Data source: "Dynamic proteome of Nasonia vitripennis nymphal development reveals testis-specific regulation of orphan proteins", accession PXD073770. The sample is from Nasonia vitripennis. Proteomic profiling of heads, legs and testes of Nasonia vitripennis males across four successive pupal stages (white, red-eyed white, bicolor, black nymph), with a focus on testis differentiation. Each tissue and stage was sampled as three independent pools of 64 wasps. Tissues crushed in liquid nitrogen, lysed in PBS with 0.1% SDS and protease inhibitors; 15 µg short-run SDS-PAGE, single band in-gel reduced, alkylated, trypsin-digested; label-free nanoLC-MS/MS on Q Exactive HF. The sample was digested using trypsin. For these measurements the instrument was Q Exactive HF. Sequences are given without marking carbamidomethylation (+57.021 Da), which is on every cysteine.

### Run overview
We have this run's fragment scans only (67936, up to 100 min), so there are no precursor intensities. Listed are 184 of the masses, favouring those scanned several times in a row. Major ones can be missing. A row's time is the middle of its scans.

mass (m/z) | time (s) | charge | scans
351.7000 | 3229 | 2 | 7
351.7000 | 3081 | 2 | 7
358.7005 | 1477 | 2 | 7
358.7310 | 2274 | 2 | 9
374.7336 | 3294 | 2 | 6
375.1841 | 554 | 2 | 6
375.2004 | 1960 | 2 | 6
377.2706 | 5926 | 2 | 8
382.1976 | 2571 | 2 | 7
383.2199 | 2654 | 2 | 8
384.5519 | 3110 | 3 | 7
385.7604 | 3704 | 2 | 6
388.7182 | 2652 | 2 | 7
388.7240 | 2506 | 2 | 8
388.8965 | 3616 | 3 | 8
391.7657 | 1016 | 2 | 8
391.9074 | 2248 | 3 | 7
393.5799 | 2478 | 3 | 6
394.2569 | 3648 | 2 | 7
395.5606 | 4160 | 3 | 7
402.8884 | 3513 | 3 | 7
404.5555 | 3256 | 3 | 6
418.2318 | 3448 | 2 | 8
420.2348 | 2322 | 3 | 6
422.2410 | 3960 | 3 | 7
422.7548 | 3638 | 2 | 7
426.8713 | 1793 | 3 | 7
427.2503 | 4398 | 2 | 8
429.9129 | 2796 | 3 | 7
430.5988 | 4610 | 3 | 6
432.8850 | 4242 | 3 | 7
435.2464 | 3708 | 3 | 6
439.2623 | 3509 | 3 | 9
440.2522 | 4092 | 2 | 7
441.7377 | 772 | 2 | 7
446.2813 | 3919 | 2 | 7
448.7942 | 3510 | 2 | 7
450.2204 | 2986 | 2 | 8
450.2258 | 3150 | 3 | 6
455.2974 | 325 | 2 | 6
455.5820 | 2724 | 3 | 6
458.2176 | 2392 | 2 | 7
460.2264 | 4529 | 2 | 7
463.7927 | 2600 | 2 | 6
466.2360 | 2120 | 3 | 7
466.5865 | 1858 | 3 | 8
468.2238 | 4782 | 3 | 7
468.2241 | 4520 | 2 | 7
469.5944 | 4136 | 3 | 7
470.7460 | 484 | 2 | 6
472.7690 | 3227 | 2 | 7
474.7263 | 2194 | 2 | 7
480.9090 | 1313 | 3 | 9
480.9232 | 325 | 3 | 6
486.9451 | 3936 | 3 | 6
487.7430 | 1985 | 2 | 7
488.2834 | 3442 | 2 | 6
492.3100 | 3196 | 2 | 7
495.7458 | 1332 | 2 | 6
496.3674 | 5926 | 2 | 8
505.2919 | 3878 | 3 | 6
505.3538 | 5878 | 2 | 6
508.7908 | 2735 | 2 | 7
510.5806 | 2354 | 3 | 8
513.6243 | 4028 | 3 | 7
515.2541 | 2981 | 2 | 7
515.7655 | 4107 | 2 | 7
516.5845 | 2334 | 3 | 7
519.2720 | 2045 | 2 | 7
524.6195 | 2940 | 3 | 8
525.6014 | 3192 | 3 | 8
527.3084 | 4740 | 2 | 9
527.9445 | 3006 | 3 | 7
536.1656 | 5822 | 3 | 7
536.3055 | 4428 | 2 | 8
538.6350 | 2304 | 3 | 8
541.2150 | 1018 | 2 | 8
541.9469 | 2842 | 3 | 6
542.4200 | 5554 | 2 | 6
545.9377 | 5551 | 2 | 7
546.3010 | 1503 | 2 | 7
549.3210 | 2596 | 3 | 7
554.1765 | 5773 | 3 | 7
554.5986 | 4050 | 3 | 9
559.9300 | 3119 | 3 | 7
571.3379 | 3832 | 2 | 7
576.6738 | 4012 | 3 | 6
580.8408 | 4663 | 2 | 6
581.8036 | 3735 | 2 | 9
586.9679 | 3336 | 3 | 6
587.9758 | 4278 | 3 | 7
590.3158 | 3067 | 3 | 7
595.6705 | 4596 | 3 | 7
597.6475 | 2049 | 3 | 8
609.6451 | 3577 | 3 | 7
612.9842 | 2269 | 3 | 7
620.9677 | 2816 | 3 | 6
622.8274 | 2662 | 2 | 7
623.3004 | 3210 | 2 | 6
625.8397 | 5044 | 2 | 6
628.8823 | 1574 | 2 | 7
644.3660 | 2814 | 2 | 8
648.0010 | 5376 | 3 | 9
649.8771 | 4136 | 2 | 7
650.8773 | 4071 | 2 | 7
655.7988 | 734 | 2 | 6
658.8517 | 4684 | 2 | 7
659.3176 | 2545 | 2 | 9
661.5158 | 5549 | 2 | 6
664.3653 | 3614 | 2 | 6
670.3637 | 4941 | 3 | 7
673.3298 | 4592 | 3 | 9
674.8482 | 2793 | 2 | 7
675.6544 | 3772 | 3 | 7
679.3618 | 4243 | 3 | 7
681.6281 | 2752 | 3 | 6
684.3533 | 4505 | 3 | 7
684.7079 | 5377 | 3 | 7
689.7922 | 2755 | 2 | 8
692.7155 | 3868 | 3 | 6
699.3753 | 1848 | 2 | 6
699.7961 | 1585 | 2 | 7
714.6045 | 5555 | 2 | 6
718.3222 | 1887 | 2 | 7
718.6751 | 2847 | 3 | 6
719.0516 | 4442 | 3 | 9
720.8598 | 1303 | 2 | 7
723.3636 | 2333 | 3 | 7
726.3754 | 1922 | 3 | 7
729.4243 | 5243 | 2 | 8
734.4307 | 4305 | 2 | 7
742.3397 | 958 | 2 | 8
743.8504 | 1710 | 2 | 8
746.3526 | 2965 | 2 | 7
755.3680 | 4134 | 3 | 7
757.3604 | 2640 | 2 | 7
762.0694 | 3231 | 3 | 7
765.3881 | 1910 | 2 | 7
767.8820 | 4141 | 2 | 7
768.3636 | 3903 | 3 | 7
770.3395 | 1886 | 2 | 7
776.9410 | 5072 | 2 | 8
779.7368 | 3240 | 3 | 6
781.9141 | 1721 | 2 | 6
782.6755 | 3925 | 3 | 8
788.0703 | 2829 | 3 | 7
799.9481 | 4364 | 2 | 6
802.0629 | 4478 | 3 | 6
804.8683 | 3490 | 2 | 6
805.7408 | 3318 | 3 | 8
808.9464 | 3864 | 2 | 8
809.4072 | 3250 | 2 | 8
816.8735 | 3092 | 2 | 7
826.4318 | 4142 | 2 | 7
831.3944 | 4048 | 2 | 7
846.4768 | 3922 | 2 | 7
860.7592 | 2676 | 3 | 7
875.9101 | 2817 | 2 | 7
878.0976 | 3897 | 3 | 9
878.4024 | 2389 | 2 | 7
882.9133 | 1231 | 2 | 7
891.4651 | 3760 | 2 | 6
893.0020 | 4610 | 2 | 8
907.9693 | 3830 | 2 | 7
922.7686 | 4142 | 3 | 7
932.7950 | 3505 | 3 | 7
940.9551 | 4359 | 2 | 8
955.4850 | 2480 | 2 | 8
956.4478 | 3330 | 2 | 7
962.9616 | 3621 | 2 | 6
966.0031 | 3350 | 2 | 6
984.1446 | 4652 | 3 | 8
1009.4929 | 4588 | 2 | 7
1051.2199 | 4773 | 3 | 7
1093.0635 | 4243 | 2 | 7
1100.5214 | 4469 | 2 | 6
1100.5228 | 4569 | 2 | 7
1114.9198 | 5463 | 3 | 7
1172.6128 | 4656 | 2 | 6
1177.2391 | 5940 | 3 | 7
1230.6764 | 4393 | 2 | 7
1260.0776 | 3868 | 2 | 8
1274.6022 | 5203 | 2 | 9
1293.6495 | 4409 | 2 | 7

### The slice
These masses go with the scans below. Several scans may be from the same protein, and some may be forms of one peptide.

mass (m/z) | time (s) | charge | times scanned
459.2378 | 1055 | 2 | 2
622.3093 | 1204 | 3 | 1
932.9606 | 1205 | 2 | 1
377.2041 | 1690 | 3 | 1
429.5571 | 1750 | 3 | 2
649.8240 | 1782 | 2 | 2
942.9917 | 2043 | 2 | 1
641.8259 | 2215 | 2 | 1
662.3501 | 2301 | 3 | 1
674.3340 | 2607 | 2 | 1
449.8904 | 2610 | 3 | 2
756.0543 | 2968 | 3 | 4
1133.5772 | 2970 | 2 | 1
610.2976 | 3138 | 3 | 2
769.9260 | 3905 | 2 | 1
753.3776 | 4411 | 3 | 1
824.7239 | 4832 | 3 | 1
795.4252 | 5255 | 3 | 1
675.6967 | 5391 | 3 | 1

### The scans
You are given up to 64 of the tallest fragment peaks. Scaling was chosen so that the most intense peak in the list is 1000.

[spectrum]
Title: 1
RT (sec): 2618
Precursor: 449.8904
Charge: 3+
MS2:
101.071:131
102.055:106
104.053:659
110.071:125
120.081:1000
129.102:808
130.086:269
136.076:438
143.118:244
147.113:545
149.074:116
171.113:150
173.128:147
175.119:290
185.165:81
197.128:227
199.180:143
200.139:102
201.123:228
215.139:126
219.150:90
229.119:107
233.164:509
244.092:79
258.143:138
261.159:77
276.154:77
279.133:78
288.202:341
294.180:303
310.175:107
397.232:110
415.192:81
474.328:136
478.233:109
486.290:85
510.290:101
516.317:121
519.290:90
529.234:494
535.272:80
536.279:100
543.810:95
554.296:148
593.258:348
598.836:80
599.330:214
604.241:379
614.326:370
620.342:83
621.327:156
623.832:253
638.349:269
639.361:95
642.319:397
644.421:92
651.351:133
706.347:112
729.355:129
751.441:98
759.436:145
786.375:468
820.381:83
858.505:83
Best hit: REENLIDAMEK
Match probability: 99%
From: Microtubule-actin cross-linking factor 1 (A0A7M7Q4I4)
What each peak is: 129.102 -> y(1)-H2O, 104.053 -> imm(M), 147.113 -> y(1), 529.234 -> b(4), 642.319 -> b(5), 614.326 -> a(5), 593.258 -> y(5), 130.086 -> y(1)-NH3, 258.143 -> y(2)-H2O, 706.347 -> y(6), 478.233 -> y(4), 102.055 -> imm(E), 415.192 -> b(3), 276.154 -> y(2)

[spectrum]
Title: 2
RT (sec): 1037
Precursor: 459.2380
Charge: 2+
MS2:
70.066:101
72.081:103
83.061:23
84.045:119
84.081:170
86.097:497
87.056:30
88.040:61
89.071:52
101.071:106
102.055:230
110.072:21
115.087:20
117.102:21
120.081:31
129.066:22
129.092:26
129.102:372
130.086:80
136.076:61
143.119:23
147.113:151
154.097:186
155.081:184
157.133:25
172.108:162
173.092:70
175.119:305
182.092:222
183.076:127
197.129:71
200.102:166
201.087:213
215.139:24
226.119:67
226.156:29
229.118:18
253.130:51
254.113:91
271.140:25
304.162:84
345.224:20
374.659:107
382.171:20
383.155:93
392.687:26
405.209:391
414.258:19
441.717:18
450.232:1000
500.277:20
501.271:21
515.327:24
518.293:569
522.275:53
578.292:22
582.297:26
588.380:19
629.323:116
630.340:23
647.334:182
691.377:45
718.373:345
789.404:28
Best hit: QAAELTER
Match probability: 99%
From: Microtubule-actin cross-linking factor 1 (A0A7M7Q4I4)
What each peak is: 450.232 -> precursor-H2O^2, 518.293 -> y(4), 86.097 -> imm(L/I), 405.209 -> y(3), 718.373 -> y(6), 175.119 -> y(1), 102.055 -> imm(E), 182.092 -> b(2)-H2O, 201.087 -> int AE, 647.334 -> y(5), 200.102 -> b(2), 172.108 -> a(2), 183.076 -> b(2)-NH3, 84.045 -> imm(E-H2O), 629.323 -> y(5)-H2O, 101.071 -> a(1), 383.155 -> b(4)-NH3, 254.113 -> b(3)-NH3, 304.162 -> y(2), 197.129 -> int LT-H2O, 173.092 -> int AE-CO, 253.130 -> b(3)-H2O, 789.404 -> y(7), 271.140 -> b(3), 215.139 -> int LT, 501.271 -> y(4)-NH3, 500.277 -> y(4)-H2O, 382.171 -> b(4)-H2O

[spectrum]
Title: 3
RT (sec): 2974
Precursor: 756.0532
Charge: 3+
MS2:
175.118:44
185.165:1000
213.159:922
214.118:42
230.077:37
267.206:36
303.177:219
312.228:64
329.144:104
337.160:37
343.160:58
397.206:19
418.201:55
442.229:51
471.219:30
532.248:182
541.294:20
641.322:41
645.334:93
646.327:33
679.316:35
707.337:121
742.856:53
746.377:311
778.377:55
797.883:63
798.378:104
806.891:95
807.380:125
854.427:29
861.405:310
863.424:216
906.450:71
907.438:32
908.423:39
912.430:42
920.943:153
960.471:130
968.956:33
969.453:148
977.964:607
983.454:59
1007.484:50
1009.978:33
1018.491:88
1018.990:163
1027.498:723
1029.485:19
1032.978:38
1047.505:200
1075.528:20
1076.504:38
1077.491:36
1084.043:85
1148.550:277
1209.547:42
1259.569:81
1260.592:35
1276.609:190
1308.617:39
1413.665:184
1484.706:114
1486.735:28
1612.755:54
Best hit: VLVNDIQAHQTSVDTLNDAGR
Match probability: 99%
From: Microtubule-actin cross-linking factor 1 (A0A7M7Q4I4)
What each peak is: 185.165 -> a(2), 213.159 -> b(2), 1027.498 -> y(19)^2, 977.964 -> y(18)^2, 746.377 -> y(7), 861.405 -> y(8), 1148.550 -> y(11), 303.177 -> y(3), 863.424 -> y(16)^2, 1047.505 -> y(10), 1276.609 -> y(12), 1413.665 -> y(13), 532.248 -> y(5), 1018.990 -> y(19)-NH3^2, 920.943 -> y(17)^2, 969.453 -> y(18)-NH3^2, 960.471 -> y(9), 707.337 -> y(13)^2, 1484.706 -> y(14), 798.378 -> y(15)-NH3^2, 329.144 -> int VND, 806.891 -> y(15)^2, 645.334 -> y(6), 1018.491 -> y(19)-H2O^2, 1084.043 -> y(20)^2, 312.228 -> b(3), 797.883 -> y(15)-H2O^2, 343.160 -> int NDI, 418.201 -> y(4), 1612.755 -> y(15), 742.856 -> y(14)^2, 442.229 -> int LVND, 175.118 -> y(1), 214.118 -> int VN, 912.430 -> y(17)-NH3^2, 230.077 -> int ND, 337.160 -> int QAH, 968.956 -> y(18)-H2O^2, 471.219 -> int NDIQ, 854.427 -> y(16)-H2O^2, 541.294 -> b(5), 1075.528 -> y(20)-NH3^2, 1029.485 -> y(10)-H2O

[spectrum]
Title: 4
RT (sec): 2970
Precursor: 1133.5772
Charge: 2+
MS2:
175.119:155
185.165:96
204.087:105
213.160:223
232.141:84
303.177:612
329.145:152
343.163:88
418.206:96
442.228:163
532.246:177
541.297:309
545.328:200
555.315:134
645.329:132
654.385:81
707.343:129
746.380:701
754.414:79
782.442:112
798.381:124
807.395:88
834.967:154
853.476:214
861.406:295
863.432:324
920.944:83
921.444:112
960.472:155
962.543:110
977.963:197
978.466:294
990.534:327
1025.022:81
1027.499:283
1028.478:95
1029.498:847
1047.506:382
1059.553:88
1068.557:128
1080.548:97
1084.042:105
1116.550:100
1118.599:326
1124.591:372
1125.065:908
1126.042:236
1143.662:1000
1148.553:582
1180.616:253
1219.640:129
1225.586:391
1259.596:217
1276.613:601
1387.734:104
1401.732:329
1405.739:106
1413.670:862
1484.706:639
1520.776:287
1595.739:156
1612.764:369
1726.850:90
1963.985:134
Same neutral mass as scan 3, at another charge and at about the same time. The peaks in common include scan 3's y(13)^2, y(14), y(15), y(16)^2, y(17)^2, y(18)^2, y(19)^2 and y(20)^2.
Best hit: VLVNDIQAHQTSVDTLNDAGR
Match probability: 99%
From: Microtubule-actin cross-linking factor 1 (A0A7M7Q4I4)
What each peak is: 1125.065 -> precursor-NH3^2, 1413.670 -> y(13), 1029.498 -> y(10)-H2O, 746.380 -> y(7), 1484.706 -> y(14), 303.177 -> y(3), 1276.613 -> y(12), 1148.553 -> y(11), 1047.506 -> y(10), 1612.764 -> y(15), 990.534 -> b(9), 1118.599 -> b(10), 863.432 -> y(16)^2, 541.297 -> b(5), 861.406 -> y(8), 978.466 -> y(18)^2 13C, 1520.776 -> b(14), 1027.499 -> y(19)^2, 213.160 -> b(2), 1259.596 -> y(12)-NH3, 853.476 -> b(8), 977.963 -> y(18)^2, 532.246 -> y(5), 442.228 -> int LVND, 1595.739 -> y(15)-NH3, 175.119 -> y(1), 960.472 -> y(9), 329.145 -> int VND, 1963.985 -> b(18), 645.329 -> y(6), 1219.640 -> b(11), 707.343 -> y(13)^2, 798.381 -> y(15)-NH3^2, 921.444 -> y(17)^2 13C, 782.442 -> b(7), 962.543 -> a(9), 1405.739 -> b(13), 1084.042 -> y(20)^2, 1387.734 -> b(13)-H2O, 185.165 -> a(2), 418.206 -> y(4), 343.163 -> int NDI, 232.141 -> y(2), 920.944 -> y(17)^2, 654.385 -> b(6)

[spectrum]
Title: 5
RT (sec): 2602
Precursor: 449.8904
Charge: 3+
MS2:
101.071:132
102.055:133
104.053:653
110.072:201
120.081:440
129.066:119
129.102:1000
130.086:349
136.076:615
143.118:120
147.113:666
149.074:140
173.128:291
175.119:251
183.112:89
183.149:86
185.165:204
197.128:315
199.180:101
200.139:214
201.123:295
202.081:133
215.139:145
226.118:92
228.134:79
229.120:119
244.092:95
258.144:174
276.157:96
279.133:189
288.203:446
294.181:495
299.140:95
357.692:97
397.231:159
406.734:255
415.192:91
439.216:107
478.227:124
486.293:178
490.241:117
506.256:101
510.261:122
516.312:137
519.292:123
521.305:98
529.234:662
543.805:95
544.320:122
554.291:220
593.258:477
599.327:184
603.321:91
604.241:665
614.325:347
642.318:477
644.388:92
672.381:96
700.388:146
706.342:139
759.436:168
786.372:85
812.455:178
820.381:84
The same precursor as scan 1 and at about the same time. The peaks in common include scan 1's b(3), b(4), b(5), y(1), y(2), y(4), y(5) and y(6).
Best hit: REENLIDAMEK
Match probability: 99%
From: Microtubule-actin cross-linking factor 1 (A0A7M7Q4I4)
What each peak is: 129.102 -> y(1)-H2O, 147.113 -> y(1), 529.234 -> b(4), 104.053 -> imm(M), 642.318 -> b(5), 593.258 -> y(5), 130.086 -> y(1)-NH3, 614.325 -> a(5), 258.144 -> y(2)-H2O, 706.342 -> y(6), 102.055 -> imm(E), 478.227 -> y(4), 276.157 -> y(2), 415.192 -> b(3)

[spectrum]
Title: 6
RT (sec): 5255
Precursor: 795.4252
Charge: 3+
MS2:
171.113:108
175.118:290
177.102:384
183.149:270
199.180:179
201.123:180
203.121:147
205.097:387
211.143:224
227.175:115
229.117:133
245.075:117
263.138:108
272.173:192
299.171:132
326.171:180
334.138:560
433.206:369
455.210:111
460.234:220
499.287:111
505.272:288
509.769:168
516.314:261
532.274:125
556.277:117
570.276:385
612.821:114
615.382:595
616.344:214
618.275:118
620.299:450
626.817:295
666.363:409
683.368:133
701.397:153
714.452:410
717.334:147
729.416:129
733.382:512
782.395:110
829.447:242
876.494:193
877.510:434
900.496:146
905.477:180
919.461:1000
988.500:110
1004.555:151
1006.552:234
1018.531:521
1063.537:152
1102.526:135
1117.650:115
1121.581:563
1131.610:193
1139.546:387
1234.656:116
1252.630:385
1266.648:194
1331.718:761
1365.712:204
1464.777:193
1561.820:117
Best hit: LGQFQHALDELLVWIDKSDR selected as M+1
Match probability: 99%
From: Microtubule-actin cross-linking factor 1 (A0A7M7Q4I4)
What each peak is: 919.461 -> y(7), 1018.531 -> y(8), 733.382 -> y(6), 620.299 -> y(5), 1139.546 -> b(10), 570.276 -> b(10)^2, 1252.630 -> b(11), 626.817 -> b(11)^2, 175.118 -> y(1), 505.272 -> y(4), 460.234 -> y(7)^2, 1365.712 -> b(12), 1131.610 -> y(9), 1464.777 -> b(13), 905.477 -> y(15)^2, 509.769 -> y(8)^2, 299.171 -> b(3), 782.395 -> b(7), 171.113 -> b(2)

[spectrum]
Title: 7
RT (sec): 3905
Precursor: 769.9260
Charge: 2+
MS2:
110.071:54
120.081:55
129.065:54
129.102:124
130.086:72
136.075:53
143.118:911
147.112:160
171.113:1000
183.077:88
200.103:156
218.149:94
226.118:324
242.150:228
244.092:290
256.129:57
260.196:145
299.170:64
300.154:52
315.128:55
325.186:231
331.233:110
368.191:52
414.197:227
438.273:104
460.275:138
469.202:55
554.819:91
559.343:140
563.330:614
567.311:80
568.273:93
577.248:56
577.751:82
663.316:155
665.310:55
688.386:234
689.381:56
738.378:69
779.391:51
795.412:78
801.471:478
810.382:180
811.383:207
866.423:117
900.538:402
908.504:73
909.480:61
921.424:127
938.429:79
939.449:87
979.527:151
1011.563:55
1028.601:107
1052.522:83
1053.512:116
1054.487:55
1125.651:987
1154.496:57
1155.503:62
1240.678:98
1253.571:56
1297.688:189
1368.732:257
Best hit: AVAGDPQVIEVELAK
Match probability: 99%
From: Microtubule-actin cross-linking factor 1 (A0A7M7Q4I4)
What each peak is: 171.113 -> b(2), 1125.651 -> y(10), 143.118 -> a(2), 563.330 -> y(10)^2, 801.471 -> y(7), 900.538 -> y(8), 226.118 -> int PQ, 244.092 -> int AGD, 1368.732 -> y(13), 688.386 -> y(6), 325.186 -> int PQV, 242.150 -> b(3), 414.197 -> b(5), 1297.688 -> y(12), 147.112 -> y(1), 559.343 -> y(5), 460.275 -> y(4), 129.102 -> y(1)-H2O, 331.233 -> y(3), 1028.601 -> y(9), 438.273 -> int PQVI, 1240.678 -> y(11), 218.149 -> y(2), 554.819 -> y(10)-NH3^2, 567.311 -> int PQVIE, 130.086 -> y(1)-NH3, 738.378 -> b(8), 299.170 -> b(4), 1011.563 -> y(9)-NH3, 129.065 -> int AG

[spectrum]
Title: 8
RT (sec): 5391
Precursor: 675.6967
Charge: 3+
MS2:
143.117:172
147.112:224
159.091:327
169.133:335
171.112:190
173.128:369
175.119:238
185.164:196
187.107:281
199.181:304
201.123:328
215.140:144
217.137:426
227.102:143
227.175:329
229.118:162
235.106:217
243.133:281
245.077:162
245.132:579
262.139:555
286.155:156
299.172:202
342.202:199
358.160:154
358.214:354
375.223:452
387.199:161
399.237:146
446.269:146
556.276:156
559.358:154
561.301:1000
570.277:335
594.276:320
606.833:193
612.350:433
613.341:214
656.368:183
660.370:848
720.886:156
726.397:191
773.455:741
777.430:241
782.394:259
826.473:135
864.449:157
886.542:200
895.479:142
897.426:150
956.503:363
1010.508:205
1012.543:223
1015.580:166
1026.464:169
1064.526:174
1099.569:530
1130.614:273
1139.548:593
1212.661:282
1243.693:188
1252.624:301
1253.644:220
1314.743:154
Best hit: LGQFQHALDELLVWIDK
Match probability: 99%
From: Microtubule-actin cross-linking factor 1 (A0A7M7Q4I4)
What each peak is: 561.301 -> y(4), 660.370 -> y(5), 773.455 -> y(6), 1139.548 -> b(10), 262.139 -> y(2), 375.223 -> y(3), 956.503 -> y(16)^2, 570.277 -> b(10)^2, 227.175 -> int LL, 201.123 -> int LD-CO, 159.091 -> imm(W), 199.181 -> int LL-CO, 1252.624 -> b(11), 243.133 -> int EL, 1130.614 -> y(9), 782.394 -> b(7), 147.112 -> y(1), 613.341 -> y(10)-H2O^2, 1010.508 -> b(9), 299.172 -> b(3), 886.542 -> y(7), 726.397 -> y(12)^2, 171.112 -> b(2), 1243.693 -> y(10), 143.117 -> a(2), 1015.580 -> y(8), 245.077 -> int DE, 229.118 -> int LD, 286.155 -> int VW, 358.160 -> int LDE, 1314.743 -> y(11), 399.237 -> int LVW, 215.140 -> int EL-CO, 895.479 -> b(8)
Likely interfering peptide: LMLLLEVISGETLPKPDR (3+, m/z 675.39): 175.119 -> y(1), 245.132 -> b(2), 358.214 -> b(3), 387.199 -> y(3), 612.350 -> y(5), 826.473 -> y(7), 1012.543 -> y(9), 1099.569 -> y(10), 1212.661 -> y(11)

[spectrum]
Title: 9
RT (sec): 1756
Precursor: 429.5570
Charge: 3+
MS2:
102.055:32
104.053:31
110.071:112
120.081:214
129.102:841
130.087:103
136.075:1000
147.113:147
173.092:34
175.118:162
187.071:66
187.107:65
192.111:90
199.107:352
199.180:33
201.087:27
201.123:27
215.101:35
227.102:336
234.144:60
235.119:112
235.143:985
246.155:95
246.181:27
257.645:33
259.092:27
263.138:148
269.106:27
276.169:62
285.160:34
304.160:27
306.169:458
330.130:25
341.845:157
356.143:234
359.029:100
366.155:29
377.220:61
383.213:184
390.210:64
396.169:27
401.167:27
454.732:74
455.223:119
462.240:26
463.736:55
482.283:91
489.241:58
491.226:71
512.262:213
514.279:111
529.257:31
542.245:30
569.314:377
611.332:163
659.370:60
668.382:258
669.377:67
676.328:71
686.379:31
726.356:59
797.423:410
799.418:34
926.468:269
Best hit: FKADVDPHMVK
Match probability: 99%
From: Microtubule-actin cross-linking factor 1 (A0A7M7Q4I4)
What each peak is: 129.102 -> y(1)-H2O, 306.169 -> y(5)^2, 120.081 -> imm(F), 611.332 -> y(5), 147.113 -> y(1), 110.071 -> imm(H), 514.279 -> y(4), 130.087 -> y(1)-NH3, 676.328 -> b(6), 276.169 -> b(2), 377.220 -> y(3), 726.356 -> y(6), 257.645 -> y(4)^2, 104.053 -> imm(M), 246.181 -> y(2), 462.240 -> b(4)
Likely interfering peptide: YVPEEVSVHAR (3+, m/z 429.22): 175.118 -> y(1), 246.155 -> y(2), 263.138 -> b(2), 383.213 -> y(3), 482.283 -> y(4), 569.314 -> y(5), 668.382 -> y(6), 797.423 -> y(7), 926.468 -> y(8)

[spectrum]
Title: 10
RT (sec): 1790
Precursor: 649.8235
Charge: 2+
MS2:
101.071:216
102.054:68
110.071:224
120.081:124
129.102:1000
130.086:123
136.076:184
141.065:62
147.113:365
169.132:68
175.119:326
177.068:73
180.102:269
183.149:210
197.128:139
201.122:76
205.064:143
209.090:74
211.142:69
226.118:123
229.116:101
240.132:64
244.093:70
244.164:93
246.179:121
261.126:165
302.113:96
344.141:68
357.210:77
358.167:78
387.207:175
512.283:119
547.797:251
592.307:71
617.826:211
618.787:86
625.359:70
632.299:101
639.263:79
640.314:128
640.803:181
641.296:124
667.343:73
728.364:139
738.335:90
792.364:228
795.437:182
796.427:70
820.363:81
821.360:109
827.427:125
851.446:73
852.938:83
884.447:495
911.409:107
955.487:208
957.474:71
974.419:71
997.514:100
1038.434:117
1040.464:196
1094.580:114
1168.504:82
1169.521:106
Best hit: M(ox)GPLGSDIHEVK
Match probability: 99%
From: Microtubule-actin cross-linking factor 1 (A0A7M7Q4I4)
What each peak is: 129.102 -> y(1)-H2O, 884.447 -> y(8), 147.113 -> y(1), 547.797 -> y(10)^2, 110.071 -> imm(H), 617.826 -> precursor-CH4SO^2, 205.064 -> b(2), 827.427 -> y(7), 130.086 -> y(1)-NH3, 246.179 -> y(2), 512.283 -> y(4), 1094.580 -> y(10), 997.514 -> y(9), 302.113 -> b(3), 357.210 -> y(3)-H2O, 177.068 -> a(2), 625.359 -> y(5), 102.054 -> imm(E), 141.065 -> b(2)-CH4SO

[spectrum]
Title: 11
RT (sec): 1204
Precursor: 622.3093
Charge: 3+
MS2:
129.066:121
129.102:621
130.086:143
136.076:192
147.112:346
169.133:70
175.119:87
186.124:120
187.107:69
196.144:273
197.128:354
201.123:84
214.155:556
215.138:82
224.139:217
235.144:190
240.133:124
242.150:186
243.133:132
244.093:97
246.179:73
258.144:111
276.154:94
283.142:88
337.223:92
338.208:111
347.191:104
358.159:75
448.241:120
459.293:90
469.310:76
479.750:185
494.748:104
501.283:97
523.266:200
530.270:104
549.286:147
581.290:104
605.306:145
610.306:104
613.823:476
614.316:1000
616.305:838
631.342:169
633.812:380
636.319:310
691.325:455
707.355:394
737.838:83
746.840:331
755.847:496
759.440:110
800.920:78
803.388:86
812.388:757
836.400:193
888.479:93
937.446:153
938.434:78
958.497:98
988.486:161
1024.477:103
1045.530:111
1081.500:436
Best hit: QIIEDGKGSTEASTTAEK
Match probability: 99%
From: Microtubule-actin cross-linking factor 1 (A0A7M7Q4I4)
What each peak is: 616.305 -> precursor-H2O^3, 812.388 -> y(16)^2, 129.102 -> y(1)-H2O, 214.155 -> a(2), 755.847 -> y(15)^2, 691.325 -> y(14)^2, 1081.500 -> y(11), 707.355 -> y(7), 633.812 -> y(13)^2, 147.112 -> y(1), 746.840 -> y(15)-H2O^2, 636.319 -> y(6), 224.139 -> b(2)-H2O, 836.400 -> y(8), 242.150 -> b(2), 937.446 -> y(9), 549.286 -> y(5), 605.306 -> y(12)^2, 130.086 -> y(1)-NH3, 243.133 -> int IE, 448.241 -> y(4), 186.124 -> int GK, 338.208 -> b(3)-NH3, 258.144 -> y(2)-H2O, 347.191 -> y(3), 581.290 -> b(5)-H2O, 1024.477 -> y(10), 276.154 -> y(2), 337.223 -> b(3)-H2O, 803.388 -> y(16)-H2O^2, 215.138 -> int IE-CO, 358.159 -> int IED

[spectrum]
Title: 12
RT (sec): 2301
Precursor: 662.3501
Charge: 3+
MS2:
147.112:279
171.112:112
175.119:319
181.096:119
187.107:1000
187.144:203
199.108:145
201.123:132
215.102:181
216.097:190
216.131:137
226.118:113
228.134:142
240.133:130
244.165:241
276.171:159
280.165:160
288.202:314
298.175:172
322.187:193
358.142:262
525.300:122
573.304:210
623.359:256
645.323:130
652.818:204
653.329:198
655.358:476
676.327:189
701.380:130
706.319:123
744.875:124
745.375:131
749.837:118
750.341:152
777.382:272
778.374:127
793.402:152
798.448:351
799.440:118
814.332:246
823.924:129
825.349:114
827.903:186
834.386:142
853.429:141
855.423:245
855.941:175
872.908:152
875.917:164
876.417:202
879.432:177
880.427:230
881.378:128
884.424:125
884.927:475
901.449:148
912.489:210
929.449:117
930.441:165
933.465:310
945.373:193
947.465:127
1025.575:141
Best hit: no confident match

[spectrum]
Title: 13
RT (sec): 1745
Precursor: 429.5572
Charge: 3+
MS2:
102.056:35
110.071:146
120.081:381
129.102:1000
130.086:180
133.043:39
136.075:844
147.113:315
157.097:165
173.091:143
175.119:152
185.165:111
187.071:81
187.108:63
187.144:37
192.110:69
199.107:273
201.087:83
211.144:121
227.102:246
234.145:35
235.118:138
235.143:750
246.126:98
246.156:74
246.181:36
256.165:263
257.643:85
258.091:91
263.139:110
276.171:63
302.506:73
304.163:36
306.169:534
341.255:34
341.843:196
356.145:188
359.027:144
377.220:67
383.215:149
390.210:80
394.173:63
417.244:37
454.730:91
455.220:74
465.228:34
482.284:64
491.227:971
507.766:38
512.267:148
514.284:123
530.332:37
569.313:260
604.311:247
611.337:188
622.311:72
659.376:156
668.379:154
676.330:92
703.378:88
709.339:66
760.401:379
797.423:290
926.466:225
The same precursor as scan 9 and at about the same time. The peaks in common include scan 9's b(6), y(1), y(2), y(3), y(4), y(4)^2, y(5) and y(5)^2.
Best hit: FKADVDPHMVK
Match probability: 95%
From: Microtubule-actin cross-linking factor 1 (A0A7M7Q4I4)
What each peak is: 129.102 -> y(1)-H2O, 306.169 -> y(5)^2, 120.081 -> imm(F), 147.113 -> y(1), 611.337 -> y(5), 130.086 -> y(1)-NH3, 110.071 -> imm(H), 514.284 -> y(4), 676.330 -> b(6), 257.643 -> y(4)^2, 377.220 -> y(3), 709.339 -> y(6)-NH3, 276.171 -> b(2), 246.181 -> y(2)
Likely interfering peptide: VGVIPCSK (2+, m/z 430.24): 157.097 -> b(2), 234.145 -> y(2), 256.165 -> b(3), 394.173 -> y(3), 491.227 -> y(4), 604.311 -> y(5), 703.378 -> y(6), 760.401 -> y(7)

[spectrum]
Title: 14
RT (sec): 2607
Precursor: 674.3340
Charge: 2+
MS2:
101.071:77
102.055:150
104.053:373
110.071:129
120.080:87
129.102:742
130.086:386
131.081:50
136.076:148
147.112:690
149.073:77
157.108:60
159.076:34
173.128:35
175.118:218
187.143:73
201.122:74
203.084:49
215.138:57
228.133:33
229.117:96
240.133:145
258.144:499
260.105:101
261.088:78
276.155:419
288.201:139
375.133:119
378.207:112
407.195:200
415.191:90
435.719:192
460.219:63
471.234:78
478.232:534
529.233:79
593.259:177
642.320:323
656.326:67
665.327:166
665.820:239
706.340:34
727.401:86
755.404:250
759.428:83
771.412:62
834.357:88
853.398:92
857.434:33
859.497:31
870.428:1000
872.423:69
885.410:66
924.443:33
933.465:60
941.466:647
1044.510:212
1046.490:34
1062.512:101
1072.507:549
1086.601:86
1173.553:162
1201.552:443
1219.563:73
Same neutral mass as scan 1, in a different charge state and at about the same time. Recurring here: that scan's b(3), b(4), b(5), y(1), y(2), y(4), y(5) and y(6).
Best hit: REENLIDAMEK
Match probability: 99%
From: Microtubule-actin cross-linking factor 1 (A0A7M7Q4I4)
What each peak is: 870.428 -> b(7), 129.102 -> y(1)-H2O, 147.112 -> y(1), 941.466 -> b(8), 1072.507 -> b(9), 478.232 -> y(4), 258.144 -> y(2)-H2O, 1201.552 -> b(10), 276.155 -> y(2), 130.086 -> y(1)-NH3, 104.053 -> imm(M), 642.320 -> b(5), 755.404 -> b(6), 665.820 -> precursor-NH3^2, 1044.510 -> y(9)-H2O, 407.195 -> y(3), 435.719 -> b(7)^2, 593.259 -> y(5), 665.327 -> precursor-H2O^2, 1173.553 -> y(10)-H2O, 102.055 -> imm(E), 378.207 -> b(6)^2, 1062.512 -> y(9), 229.117 -> int ID, 853.398 -> b(7)-NH3, 415.191 -> b(3), 529.233 -> b(4), 261.088 -> int ME, 471.234 -> b(8)^2, 201.122 -> int ID-CO, 460.219 -> y(4)-H2O, 933.465 -> y(8), 203.084 -> int AM, 706.340 -> y(6), 228.133 -> int NL, 924.443 -> b(8)-NH3

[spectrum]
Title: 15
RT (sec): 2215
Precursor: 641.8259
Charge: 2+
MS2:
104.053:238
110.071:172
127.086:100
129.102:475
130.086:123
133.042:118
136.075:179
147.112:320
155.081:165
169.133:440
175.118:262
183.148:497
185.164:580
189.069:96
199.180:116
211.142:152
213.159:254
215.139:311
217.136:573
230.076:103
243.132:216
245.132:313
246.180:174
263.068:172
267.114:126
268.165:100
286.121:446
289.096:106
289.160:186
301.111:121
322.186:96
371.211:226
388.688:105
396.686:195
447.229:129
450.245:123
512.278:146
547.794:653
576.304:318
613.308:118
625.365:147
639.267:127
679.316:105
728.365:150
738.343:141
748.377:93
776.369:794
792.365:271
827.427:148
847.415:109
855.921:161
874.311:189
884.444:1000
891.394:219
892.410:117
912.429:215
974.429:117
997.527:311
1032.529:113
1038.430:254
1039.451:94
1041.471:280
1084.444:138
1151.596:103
Relative to scan 10, this peptide measures about 16.00 Da lighter. Shared peaks include that scan's y(1), y(2), y(4), y(5), y(7), y(8), y(9) and y(10)^2. Moved by the same mass: that scan's b(2) to 189.069, b(3) to 286.121.
Best hit: MGPLGSDIHEVK
Match probability: 99%
From: Microtubule-actin cross-linking factor 1 (A0A7M7Q4I4)
What each peak is: 884.444 -> y(8), 547.794 -> y(10)^2, 129.102 -> y(1)-H2O, 286.121 -> b(3), 147.112 -> y(1), 576.304 -> y(11)^2, 997.527 -> y(9), 104.053 -> imm(M), 246.180 -> y(2), 110.071 -> imm(H), 827.427 -> y(7), 625.365 -> y(5), 512.278 -> y(4), 130.086 -> y(1)-NH3, 1151.596 -> y(11), 268.165 -> int GPL, 189.069 -> b(2)
Likely interfering peptide: LEEGNQYQFR (2+, m/z 642.30): 175.118 -> y(1), 243.132 -> b(2), 322.186 -> y(2), 450.245 -> y(3), 613.308 -> y(4), 912.429 -> y(7), 1041.471 -> y(8)

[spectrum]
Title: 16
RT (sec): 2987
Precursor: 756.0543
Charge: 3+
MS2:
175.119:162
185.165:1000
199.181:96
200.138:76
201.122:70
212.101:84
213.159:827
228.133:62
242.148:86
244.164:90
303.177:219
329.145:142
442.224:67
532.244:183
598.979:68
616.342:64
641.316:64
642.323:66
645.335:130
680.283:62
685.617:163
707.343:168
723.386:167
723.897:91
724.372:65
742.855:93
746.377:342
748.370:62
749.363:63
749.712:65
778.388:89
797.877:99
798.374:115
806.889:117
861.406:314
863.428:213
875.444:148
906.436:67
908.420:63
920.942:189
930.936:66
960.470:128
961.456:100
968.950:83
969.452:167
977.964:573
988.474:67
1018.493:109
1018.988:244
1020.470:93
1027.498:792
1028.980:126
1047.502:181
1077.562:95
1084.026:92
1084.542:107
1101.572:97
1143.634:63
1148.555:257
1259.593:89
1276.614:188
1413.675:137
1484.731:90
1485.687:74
Same neutral mass as scan 4, in a different charge state and at about the same time. The peaks in common include scan 4's y(12), y(13), y(13)^2, y(16)^2, y(17)^2, y(18)^2, y(19)^2 and y(20)^2.
Best hit: VLVNDIQAHQTSVDTLNDAGR
Match probability: 99%
From: Microtubule-actin cross-linking factor 1 (A0A7M7Q4I4)
What each peak is: 185.165 -> a(2), 213.159 -> b(2), 1027.498 -> y(19)^2, 977.964 -> y(18)^2, 746.377 -> y(7), 861.406 -> y(8), 1148.555 -> y(11), 1018.988 -> y(19)-NH3^2, 303.177 -> y(3), 863.428 -> y(16)^2, 920.942 -> y(17)^2, 1276.614 -> y(12), 532.244 -> y(5), 1047.502 -> y(10), 707.343 -> y(13)^2, 969.452 -> y(18)-NH3^2, 175.119 -> y(1), 329.145 -> int VND, 1413.675 -> y(13), 645.335 -> y(6), 960.470 -> y(9), 806.889 -> y(15)^2, 798.374 -> y(15)-NH3^2, 1018.493 -> y(19)-H2O^2, 797.877 -> y(15)-H2O^2, 1101.572 -> b(10)-NH3, 742.855 -> y(14)^2, 1084.026 -> y(20)^2, 1259.593 -> y(12)-NH3, 242.148 -> int IQ, 968.950 -> y(18)-H2O^2, 200.138 -> int LN-CO, 228.133 -> int LN

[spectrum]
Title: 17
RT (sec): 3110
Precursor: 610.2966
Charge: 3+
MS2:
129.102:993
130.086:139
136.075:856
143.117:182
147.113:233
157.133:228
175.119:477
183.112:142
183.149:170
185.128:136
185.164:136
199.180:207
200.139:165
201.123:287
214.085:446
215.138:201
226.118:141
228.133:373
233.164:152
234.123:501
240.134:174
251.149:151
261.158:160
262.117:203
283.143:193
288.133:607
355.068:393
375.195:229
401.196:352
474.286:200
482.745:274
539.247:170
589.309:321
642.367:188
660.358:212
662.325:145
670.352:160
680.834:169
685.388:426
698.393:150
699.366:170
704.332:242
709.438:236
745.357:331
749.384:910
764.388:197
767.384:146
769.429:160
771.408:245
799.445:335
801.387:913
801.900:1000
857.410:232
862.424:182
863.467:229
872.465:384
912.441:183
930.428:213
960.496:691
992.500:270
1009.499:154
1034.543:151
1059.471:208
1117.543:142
Best hit: IKNGEQVEEPDDWLR selected as M+1
Match probability: 90%
From: Alpha-1,4 glucan phosphorylase (100117812, A0A7M7H8P1)
What each peak is: 801.387 -> y(6), 175.119 -> y(1), 401.196 -> y(6)^2, 589.309 -> y(4), 704.332 -> y(5), 930.428 -> y(7), 1059.471 -> y(8), 474.286 -> y(3), 670.352 -> b(6), 769.429 -> b(7), 1009.499 -> b(9)-H2O

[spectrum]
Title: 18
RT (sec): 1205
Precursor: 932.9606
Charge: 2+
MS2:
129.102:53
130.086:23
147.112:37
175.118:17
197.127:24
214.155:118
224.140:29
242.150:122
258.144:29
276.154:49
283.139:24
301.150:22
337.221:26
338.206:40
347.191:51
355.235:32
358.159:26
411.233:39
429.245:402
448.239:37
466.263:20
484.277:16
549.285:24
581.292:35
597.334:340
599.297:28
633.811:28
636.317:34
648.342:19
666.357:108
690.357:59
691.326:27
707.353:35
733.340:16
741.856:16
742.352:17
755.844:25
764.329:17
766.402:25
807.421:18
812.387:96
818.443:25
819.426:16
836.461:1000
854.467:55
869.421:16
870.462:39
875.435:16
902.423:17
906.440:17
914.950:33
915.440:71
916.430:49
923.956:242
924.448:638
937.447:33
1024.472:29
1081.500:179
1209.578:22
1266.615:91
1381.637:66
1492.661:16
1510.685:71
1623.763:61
The same neutral mass as scan 11, in a different charge state and at about the same time. Recurring here: that scan's y(7), y(9), y(10), y(11), y(13)^2, y(14)^2, y(15)^2 and y(16)^2.
Best hit: QIIEDGKGSTEASTTAEK
Match probability: 99%
From: Microtubule-actin cross-linking factor 1 (A0A7M7Q4I4)
What each peak is: 924.448 -> precursor-NH3^2, 923.956 -> precursor-H2O^2, 1081.500 -> y(11), 242.150 -> b(2), 214.155 -> a(2), 812.387 -> y(16)^2, 1266.615 -> y(13), 1510.685 -> y(15), 1381.637 -> y(14), 1623.763 -> y(16), 129.102 -> y(1)-H2O, 347.191 -> y(3), 276.154 -> y(2), 338.206 -> b(3)-NH3, 448.239 -> y(4), 147.112 -> y(1), 581.292 -> b(5)-H2O, 707.353 -> y(7), 636.317 -> y(6), 937.447 -> y(9), 355.235 -> b(3), 1024.472 -> y(10), 258.144 -> y(2)-H2O, 224.140 -> b(2)-H2O, 599.297 -> b(5), 633.811 -> y(13)^2, 691.326 -> y(14)^2, 337.221 -> b(3)-H2O, 358.159 -> int IED, 766.402 -> b(7)-H2O, 755.844 -> y(15)^2, 549.285 -> y(5), 130.086 -> y(1)-NH3, 301.150 -> int DGK, 466.263 -> b(4)-H2O, 484.277 -> b(4), 1492.661 -> y(15)-H2O

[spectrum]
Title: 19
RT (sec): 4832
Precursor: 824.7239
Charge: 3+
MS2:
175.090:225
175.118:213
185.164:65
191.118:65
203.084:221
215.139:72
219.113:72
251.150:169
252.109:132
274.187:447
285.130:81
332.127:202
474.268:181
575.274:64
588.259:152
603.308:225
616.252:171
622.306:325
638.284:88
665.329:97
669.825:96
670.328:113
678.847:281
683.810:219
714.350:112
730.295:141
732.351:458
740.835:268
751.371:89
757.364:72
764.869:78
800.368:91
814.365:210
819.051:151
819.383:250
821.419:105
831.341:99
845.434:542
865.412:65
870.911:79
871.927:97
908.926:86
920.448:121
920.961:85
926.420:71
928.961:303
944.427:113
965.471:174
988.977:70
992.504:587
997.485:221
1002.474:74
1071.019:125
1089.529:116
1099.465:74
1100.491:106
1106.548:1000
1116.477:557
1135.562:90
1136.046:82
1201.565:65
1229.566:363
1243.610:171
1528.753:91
Best hit: AMEFHNTLGDLHNFLEEAEVR
Match probability: 99%
From: Microtubule-actin cross-linking factor 1 (A0A7M7Q4I4)
What each peak is: 1106.548 -> y(9), 992.504 -> y(8), 1116.477 -> b(10), 845.434 -> y(7), 732.351 -> y(6), 274.187 -> y(2), 1229.566 -> b(11), 622.306 -> y(10)^2, 928.961 -> y(16)^2, 678.847 -> y(11)^2, 740.835 -> b(13)^2, 819.383 -> precursor-NH3^3 13C, 175.090 -> a(2), 603.308 -> y(5), 203.084 -> b(2), 997.485 -> y(17)^2, 683.810 -> b(12)^2, 175.118 -> y(1), 814.365 -> b(14)^2, 332.127 -> b(3), 474.268 -> y(4), 1243.610 -> y(10), 616.252 -> b(5), 251.150 -> int LH, 588.259 -> a(5), 819.051 -> precursor-NH3^3, 730.295 -> b(6), 252.109 -> int HN, 1071.019 -> y(18)^2, 920.448 -> y(16)-NH3^2, 1089.529 -> y(9)-NH3, 944.427 -> b(8), 670.328 -> y(11)-NH3^2, 714.350 -> y(6)-H2O, 821.419 -> y(14)^2, 831.341 -> b(7), 871.927 -> y(15)^2, 1528.753 -> y(13), 870.911 -> b(15)^2, 764.869 -> y(13)^2, 215.139 -> int TL, 757.364 -> y(19)^3, 926.420 -> b(8)-H2O, 988.977 -> y(17)-NH3^2, 1201.565 -> a(11)

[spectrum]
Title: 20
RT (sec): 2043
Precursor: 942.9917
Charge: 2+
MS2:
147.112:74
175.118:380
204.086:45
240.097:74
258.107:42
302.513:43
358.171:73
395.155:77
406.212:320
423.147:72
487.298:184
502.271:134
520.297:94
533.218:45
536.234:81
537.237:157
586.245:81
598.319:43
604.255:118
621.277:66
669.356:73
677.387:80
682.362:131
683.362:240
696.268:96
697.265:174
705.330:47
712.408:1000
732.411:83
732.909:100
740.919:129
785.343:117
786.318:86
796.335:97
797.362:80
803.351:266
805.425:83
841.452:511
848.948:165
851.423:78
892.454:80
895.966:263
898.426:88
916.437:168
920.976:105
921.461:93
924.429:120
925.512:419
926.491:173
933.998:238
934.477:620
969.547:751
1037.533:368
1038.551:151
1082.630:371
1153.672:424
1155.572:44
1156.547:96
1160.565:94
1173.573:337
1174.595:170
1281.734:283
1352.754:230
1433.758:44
Best hit: TSSEQAQAIKEPLGGVNR
Match probability: 99%
From: Microtubule-actin cross-linking factor 1 (A0A7M7Q4I4)
What each peak is: 712.408 -> y(7), 969.547 -> y(9), 934.477 -> precursor-NH3^2, 841.452 -> y(8), 1153.672 -> y(11), 175.118 -> y(1), 1082.630 -> y(10), 1173.573 -> b(11), 1281.734 -> y(12), 803.351 -> b(8), 683.362 -> b(13)-H2O^2, 1352.754 -> y(13), 916.437 -> b(9), 848.948 -> y(16)^2, 502.271 -> y(5), 740.919 -> y(14)^2, 604.255 -> b(6), 785.343 -> b(8)-H2O, 1156.547 -> b(11)-NH3, 898.426 -> b(9)-H2O, 786.318 -> b(8)-NH3, 805.425 -> y(15)^2, 586.245 -> b(6)-H2O, 892.454 -> y(17)^2, 533.218 -> b(5), 1155.572 -> b(11)-H2O, 258.107 -> b(3)-H2O

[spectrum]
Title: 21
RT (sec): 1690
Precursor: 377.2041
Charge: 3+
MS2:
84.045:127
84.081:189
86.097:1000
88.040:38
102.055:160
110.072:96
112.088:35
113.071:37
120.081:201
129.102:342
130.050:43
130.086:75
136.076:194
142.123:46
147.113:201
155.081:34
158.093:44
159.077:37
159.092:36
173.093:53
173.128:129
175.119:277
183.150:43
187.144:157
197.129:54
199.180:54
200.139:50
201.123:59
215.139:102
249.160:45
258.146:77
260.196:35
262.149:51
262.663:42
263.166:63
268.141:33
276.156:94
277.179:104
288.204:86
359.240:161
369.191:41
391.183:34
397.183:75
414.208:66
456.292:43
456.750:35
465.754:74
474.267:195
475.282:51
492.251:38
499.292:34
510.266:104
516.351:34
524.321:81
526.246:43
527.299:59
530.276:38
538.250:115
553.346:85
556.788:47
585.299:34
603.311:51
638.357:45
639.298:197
Best hit: QRELEDALR
Match probability: 98%
From: Microtubule-actin cross-linking factor 1 (A0A7M7Q4I4)
What each peak is: 86.097 -> imm(L/I), 175.119 -> y(1), 474.267 -> y(4), 359.240 -> y(3), 102.055 -> imm(E), 84.045 -> imm(E-H2O), 510.266 -> b(4)-NH3, 288.204 -> y(2), 397.183 -> b(3)-NH3, 414.208 -> b(3), 527.299 -> b(4), 603.311 -> y(5), 158.093 -> y(1)-NH3, 88.040 -> imm(D), 112.088 -> imm(R-NH3), 585.299 -> y(5)-H2O, 268.141 -> b(2)-NH3

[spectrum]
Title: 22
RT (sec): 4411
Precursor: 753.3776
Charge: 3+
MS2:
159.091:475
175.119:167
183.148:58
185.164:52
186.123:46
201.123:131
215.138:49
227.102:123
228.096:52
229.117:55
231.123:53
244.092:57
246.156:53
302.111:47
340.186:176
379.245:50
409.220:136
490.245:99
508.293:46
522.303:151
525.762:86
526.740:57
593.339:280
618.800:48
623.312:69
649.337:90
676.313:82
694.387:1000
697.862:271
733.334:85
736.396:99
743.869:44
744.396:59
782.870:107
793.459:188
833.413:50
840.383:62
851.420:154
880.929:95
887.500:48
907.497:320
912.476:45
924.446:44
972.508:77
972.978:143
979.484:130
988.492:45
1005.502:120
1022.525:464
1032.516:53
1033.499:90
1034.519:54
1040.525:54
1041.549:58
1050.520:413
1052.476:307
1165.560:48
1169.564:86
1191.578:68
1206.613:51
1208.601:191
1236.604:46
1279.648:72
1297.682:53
Best hit: KHIEDLDQAWDNVTALYAR
Match probability: 99%
From: Microtubule-actin cross-linking factor 1 (A0A7M7Q4I4)
What each peak is: 694.387 -> y(6), 159.091 -> imm(W), 1022.525 -> y(9), 1050.520 -> b(9), 907.497 -> y(8), 593.339 -> y(5), 1208.601 -> y(10), 793.459 -> y(7), 175.119 -> y(1), 851.420 -> b(7), 522.303 -> y(4), 409.220 -> y(3), 201.123 -> int VT, 979.484 -> b(8), 1005.502 -> y(9)-NH3, 782.870 -> b(13)^2, 490.245 -> b(8)^2, 736.396 -> b(6), 1033.499 -> b(9)-NH3, 525.762 -> b(9)^2, 733.334 -> b(12)^2, 676.313 -> b(11)^2, 1279.648 -> y(11), 623.312 -> b(5), 1191.578 -> y(10)-NH3, 244.092 -> int DQ, 229.117 -> int DL, 1032.516 -> b(9)-H2O, 246.156 -> y(2), 379.245 -> b(3), 618.800 -> b(10)^2, 302.111 -> int WD, 508.293 -> b(4), 1236.604 -> b(10)

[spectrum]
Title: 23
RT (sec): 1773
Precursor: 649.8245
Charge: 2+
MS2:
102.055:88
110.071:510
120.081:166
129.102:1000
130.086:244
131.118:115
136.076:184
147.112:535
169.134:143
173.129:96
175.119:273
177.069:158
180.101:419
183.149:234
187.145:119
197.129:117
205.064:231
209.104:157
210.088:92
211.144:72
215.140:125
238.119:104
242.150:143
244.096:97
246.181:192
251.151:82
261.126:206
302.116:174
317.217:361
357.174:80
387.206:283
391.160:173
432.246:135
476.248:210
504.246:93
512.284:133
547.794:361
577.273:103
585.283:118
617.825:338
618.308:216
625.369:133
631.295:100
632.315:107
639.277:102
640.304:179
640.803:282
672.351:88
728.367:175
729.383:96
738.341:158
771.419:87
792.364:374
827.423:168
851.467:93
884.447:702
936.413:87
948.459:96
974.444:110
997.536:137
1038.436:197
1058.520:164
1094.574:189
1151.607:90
Same precursor as scan 10 and at about the same time. Recurring here: that scan's y(2), y(4), y(5), y(7), y(8), y(9), y(10) and y(10)^2.
Best hit: M(ox)GPLGSDIHEVK
Match probability: 99%
From: Microtubule-actin cross-linking factor 1 (A0A7M7Q4I4)
What each peak is: 129.102 -> y(1)-H2O, 884.447 -> y(8), 147.112 -> y(1), 110.071 -> imm(H), 547.794 -> y(10)^2, 617.825 -> precursor-CH4SO^2, 130.086 -> y(1)-NH3, 205.064 -> b(2), 246.181 -> y(2), 1094.574 -> y(10), 302.116 -> b(3), 827.423 -> y(7), 177.069 -> a(2), 997.536 -> y(9), 625.369 -> y(5), 512.284 -> y(4), 238.119 -> b(3)-CH4SO, 1151.607 -> y(11), 102.055 -> imm(E)

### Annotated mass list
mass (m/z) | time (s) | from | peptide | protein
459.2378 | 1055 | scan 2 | QAAELTER | Microtubule-actin cross-linking factor 1 (A0A7M7Q4I4)
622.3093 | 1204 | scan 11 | QIIEDGKGSTEASTTAEK | Microtubule-actin cross-linking factor 1 (A0A7M7Q4I4)
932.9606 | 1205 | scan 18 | QIIEDGKGSTEASTTAEK | Microtubule-actin cross-linking factor 1 (A0A7M7Q4I4)
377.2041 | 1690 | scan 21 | QRELEDALR | Microtubule-actin cross-linking factor 1 (A0A7M7Q4I4)
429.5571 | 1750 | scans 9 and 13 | FKADVDPHMVK | Microtubule-actin cross-linking factor 1 (A0A7M7Q4I4)
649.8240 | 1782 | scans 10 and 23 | M(ox)GPLGSDIHEVK | Microtubule-actin cross-linking factor 1 (A0A7M7Q4I4)
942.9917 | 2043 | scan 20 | TSSEQAQAIKEPLGGVNR | Microtubule-actin cross-linking factor 1 (A0A7M7Q4I4)
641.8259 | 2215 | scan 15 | MGPLGSDIHEVK | Microtubule-actin cross-linking factor 1 (A0A7M7Q4I4)
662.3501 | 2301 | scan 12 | unknown | -
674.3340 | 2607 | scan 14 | REENLIDAMEK | Microtubule-actin cross-linking factor 1 (A0A7M7Q4I4)
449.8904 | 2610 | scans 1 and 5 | REENLIDAMEK | Microtubule-actin cross-linking factor 1 (A0A7M7Q4I4)
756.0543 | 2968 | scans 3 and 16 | VLVNDIQAHQTSVDTLNDAGR | Microtubule-actin cross-linking factor 1 (A0A7M7Q4I4)
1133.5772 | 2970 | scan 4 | VLVNDIQAHQTSVDTLNDAGR | Microtubule-actin cross-linking factor 1 (A0A7M7Q4I4)
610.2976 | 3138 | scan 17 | IKNGEQVEEPDDWLR selected as M+1 | Alpha-1,4 glucan phosphorylase (A0A7M7H8P1)
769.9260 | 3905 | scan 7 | AVAGDPQVIEVELAK | Microtubule-actin cross-linking factor 1 (A0A7M7Q4I4)
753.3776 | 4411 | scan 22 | KHIEDLDQAWDNVTALYAR | Microtubule-actin cross-linking factor 1 (A0A7M7Q4I4)
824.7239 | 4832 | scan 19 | AMEFHNTLGDLHNFLEEAEVR | Microtubule-actin cross-linking factor 1 (A0A7M7Q4I4)
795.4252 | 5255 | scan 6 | LGQFQHALDELLVWIDKSDR selected as M+1 | Microtubule-actin cross-linking factor 1 (A0A7M7Q4I4)
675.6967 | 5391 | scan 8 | LGQFQHALDELLVWIDK | Microtubule-actin cross-linking factor 1 (A0A7M7Q4I4)

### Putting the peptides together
- Scans 1, 2, 3, 4, 5, 6, 7, 8, 9, 10, 11, 13, 14, 15, 16, 18, 19, 20, 21, 22 and 23: 13 peptides of Microtubule-actin cross-linking factor 1 (A0A7M7Q4I4). These scans cover residues 6749-6799, 6803-6814, 6823-6833, 6840-6865, 6888-6907, 6914-6928, 6931-6969 and 6988-6996 of its 8240 residues.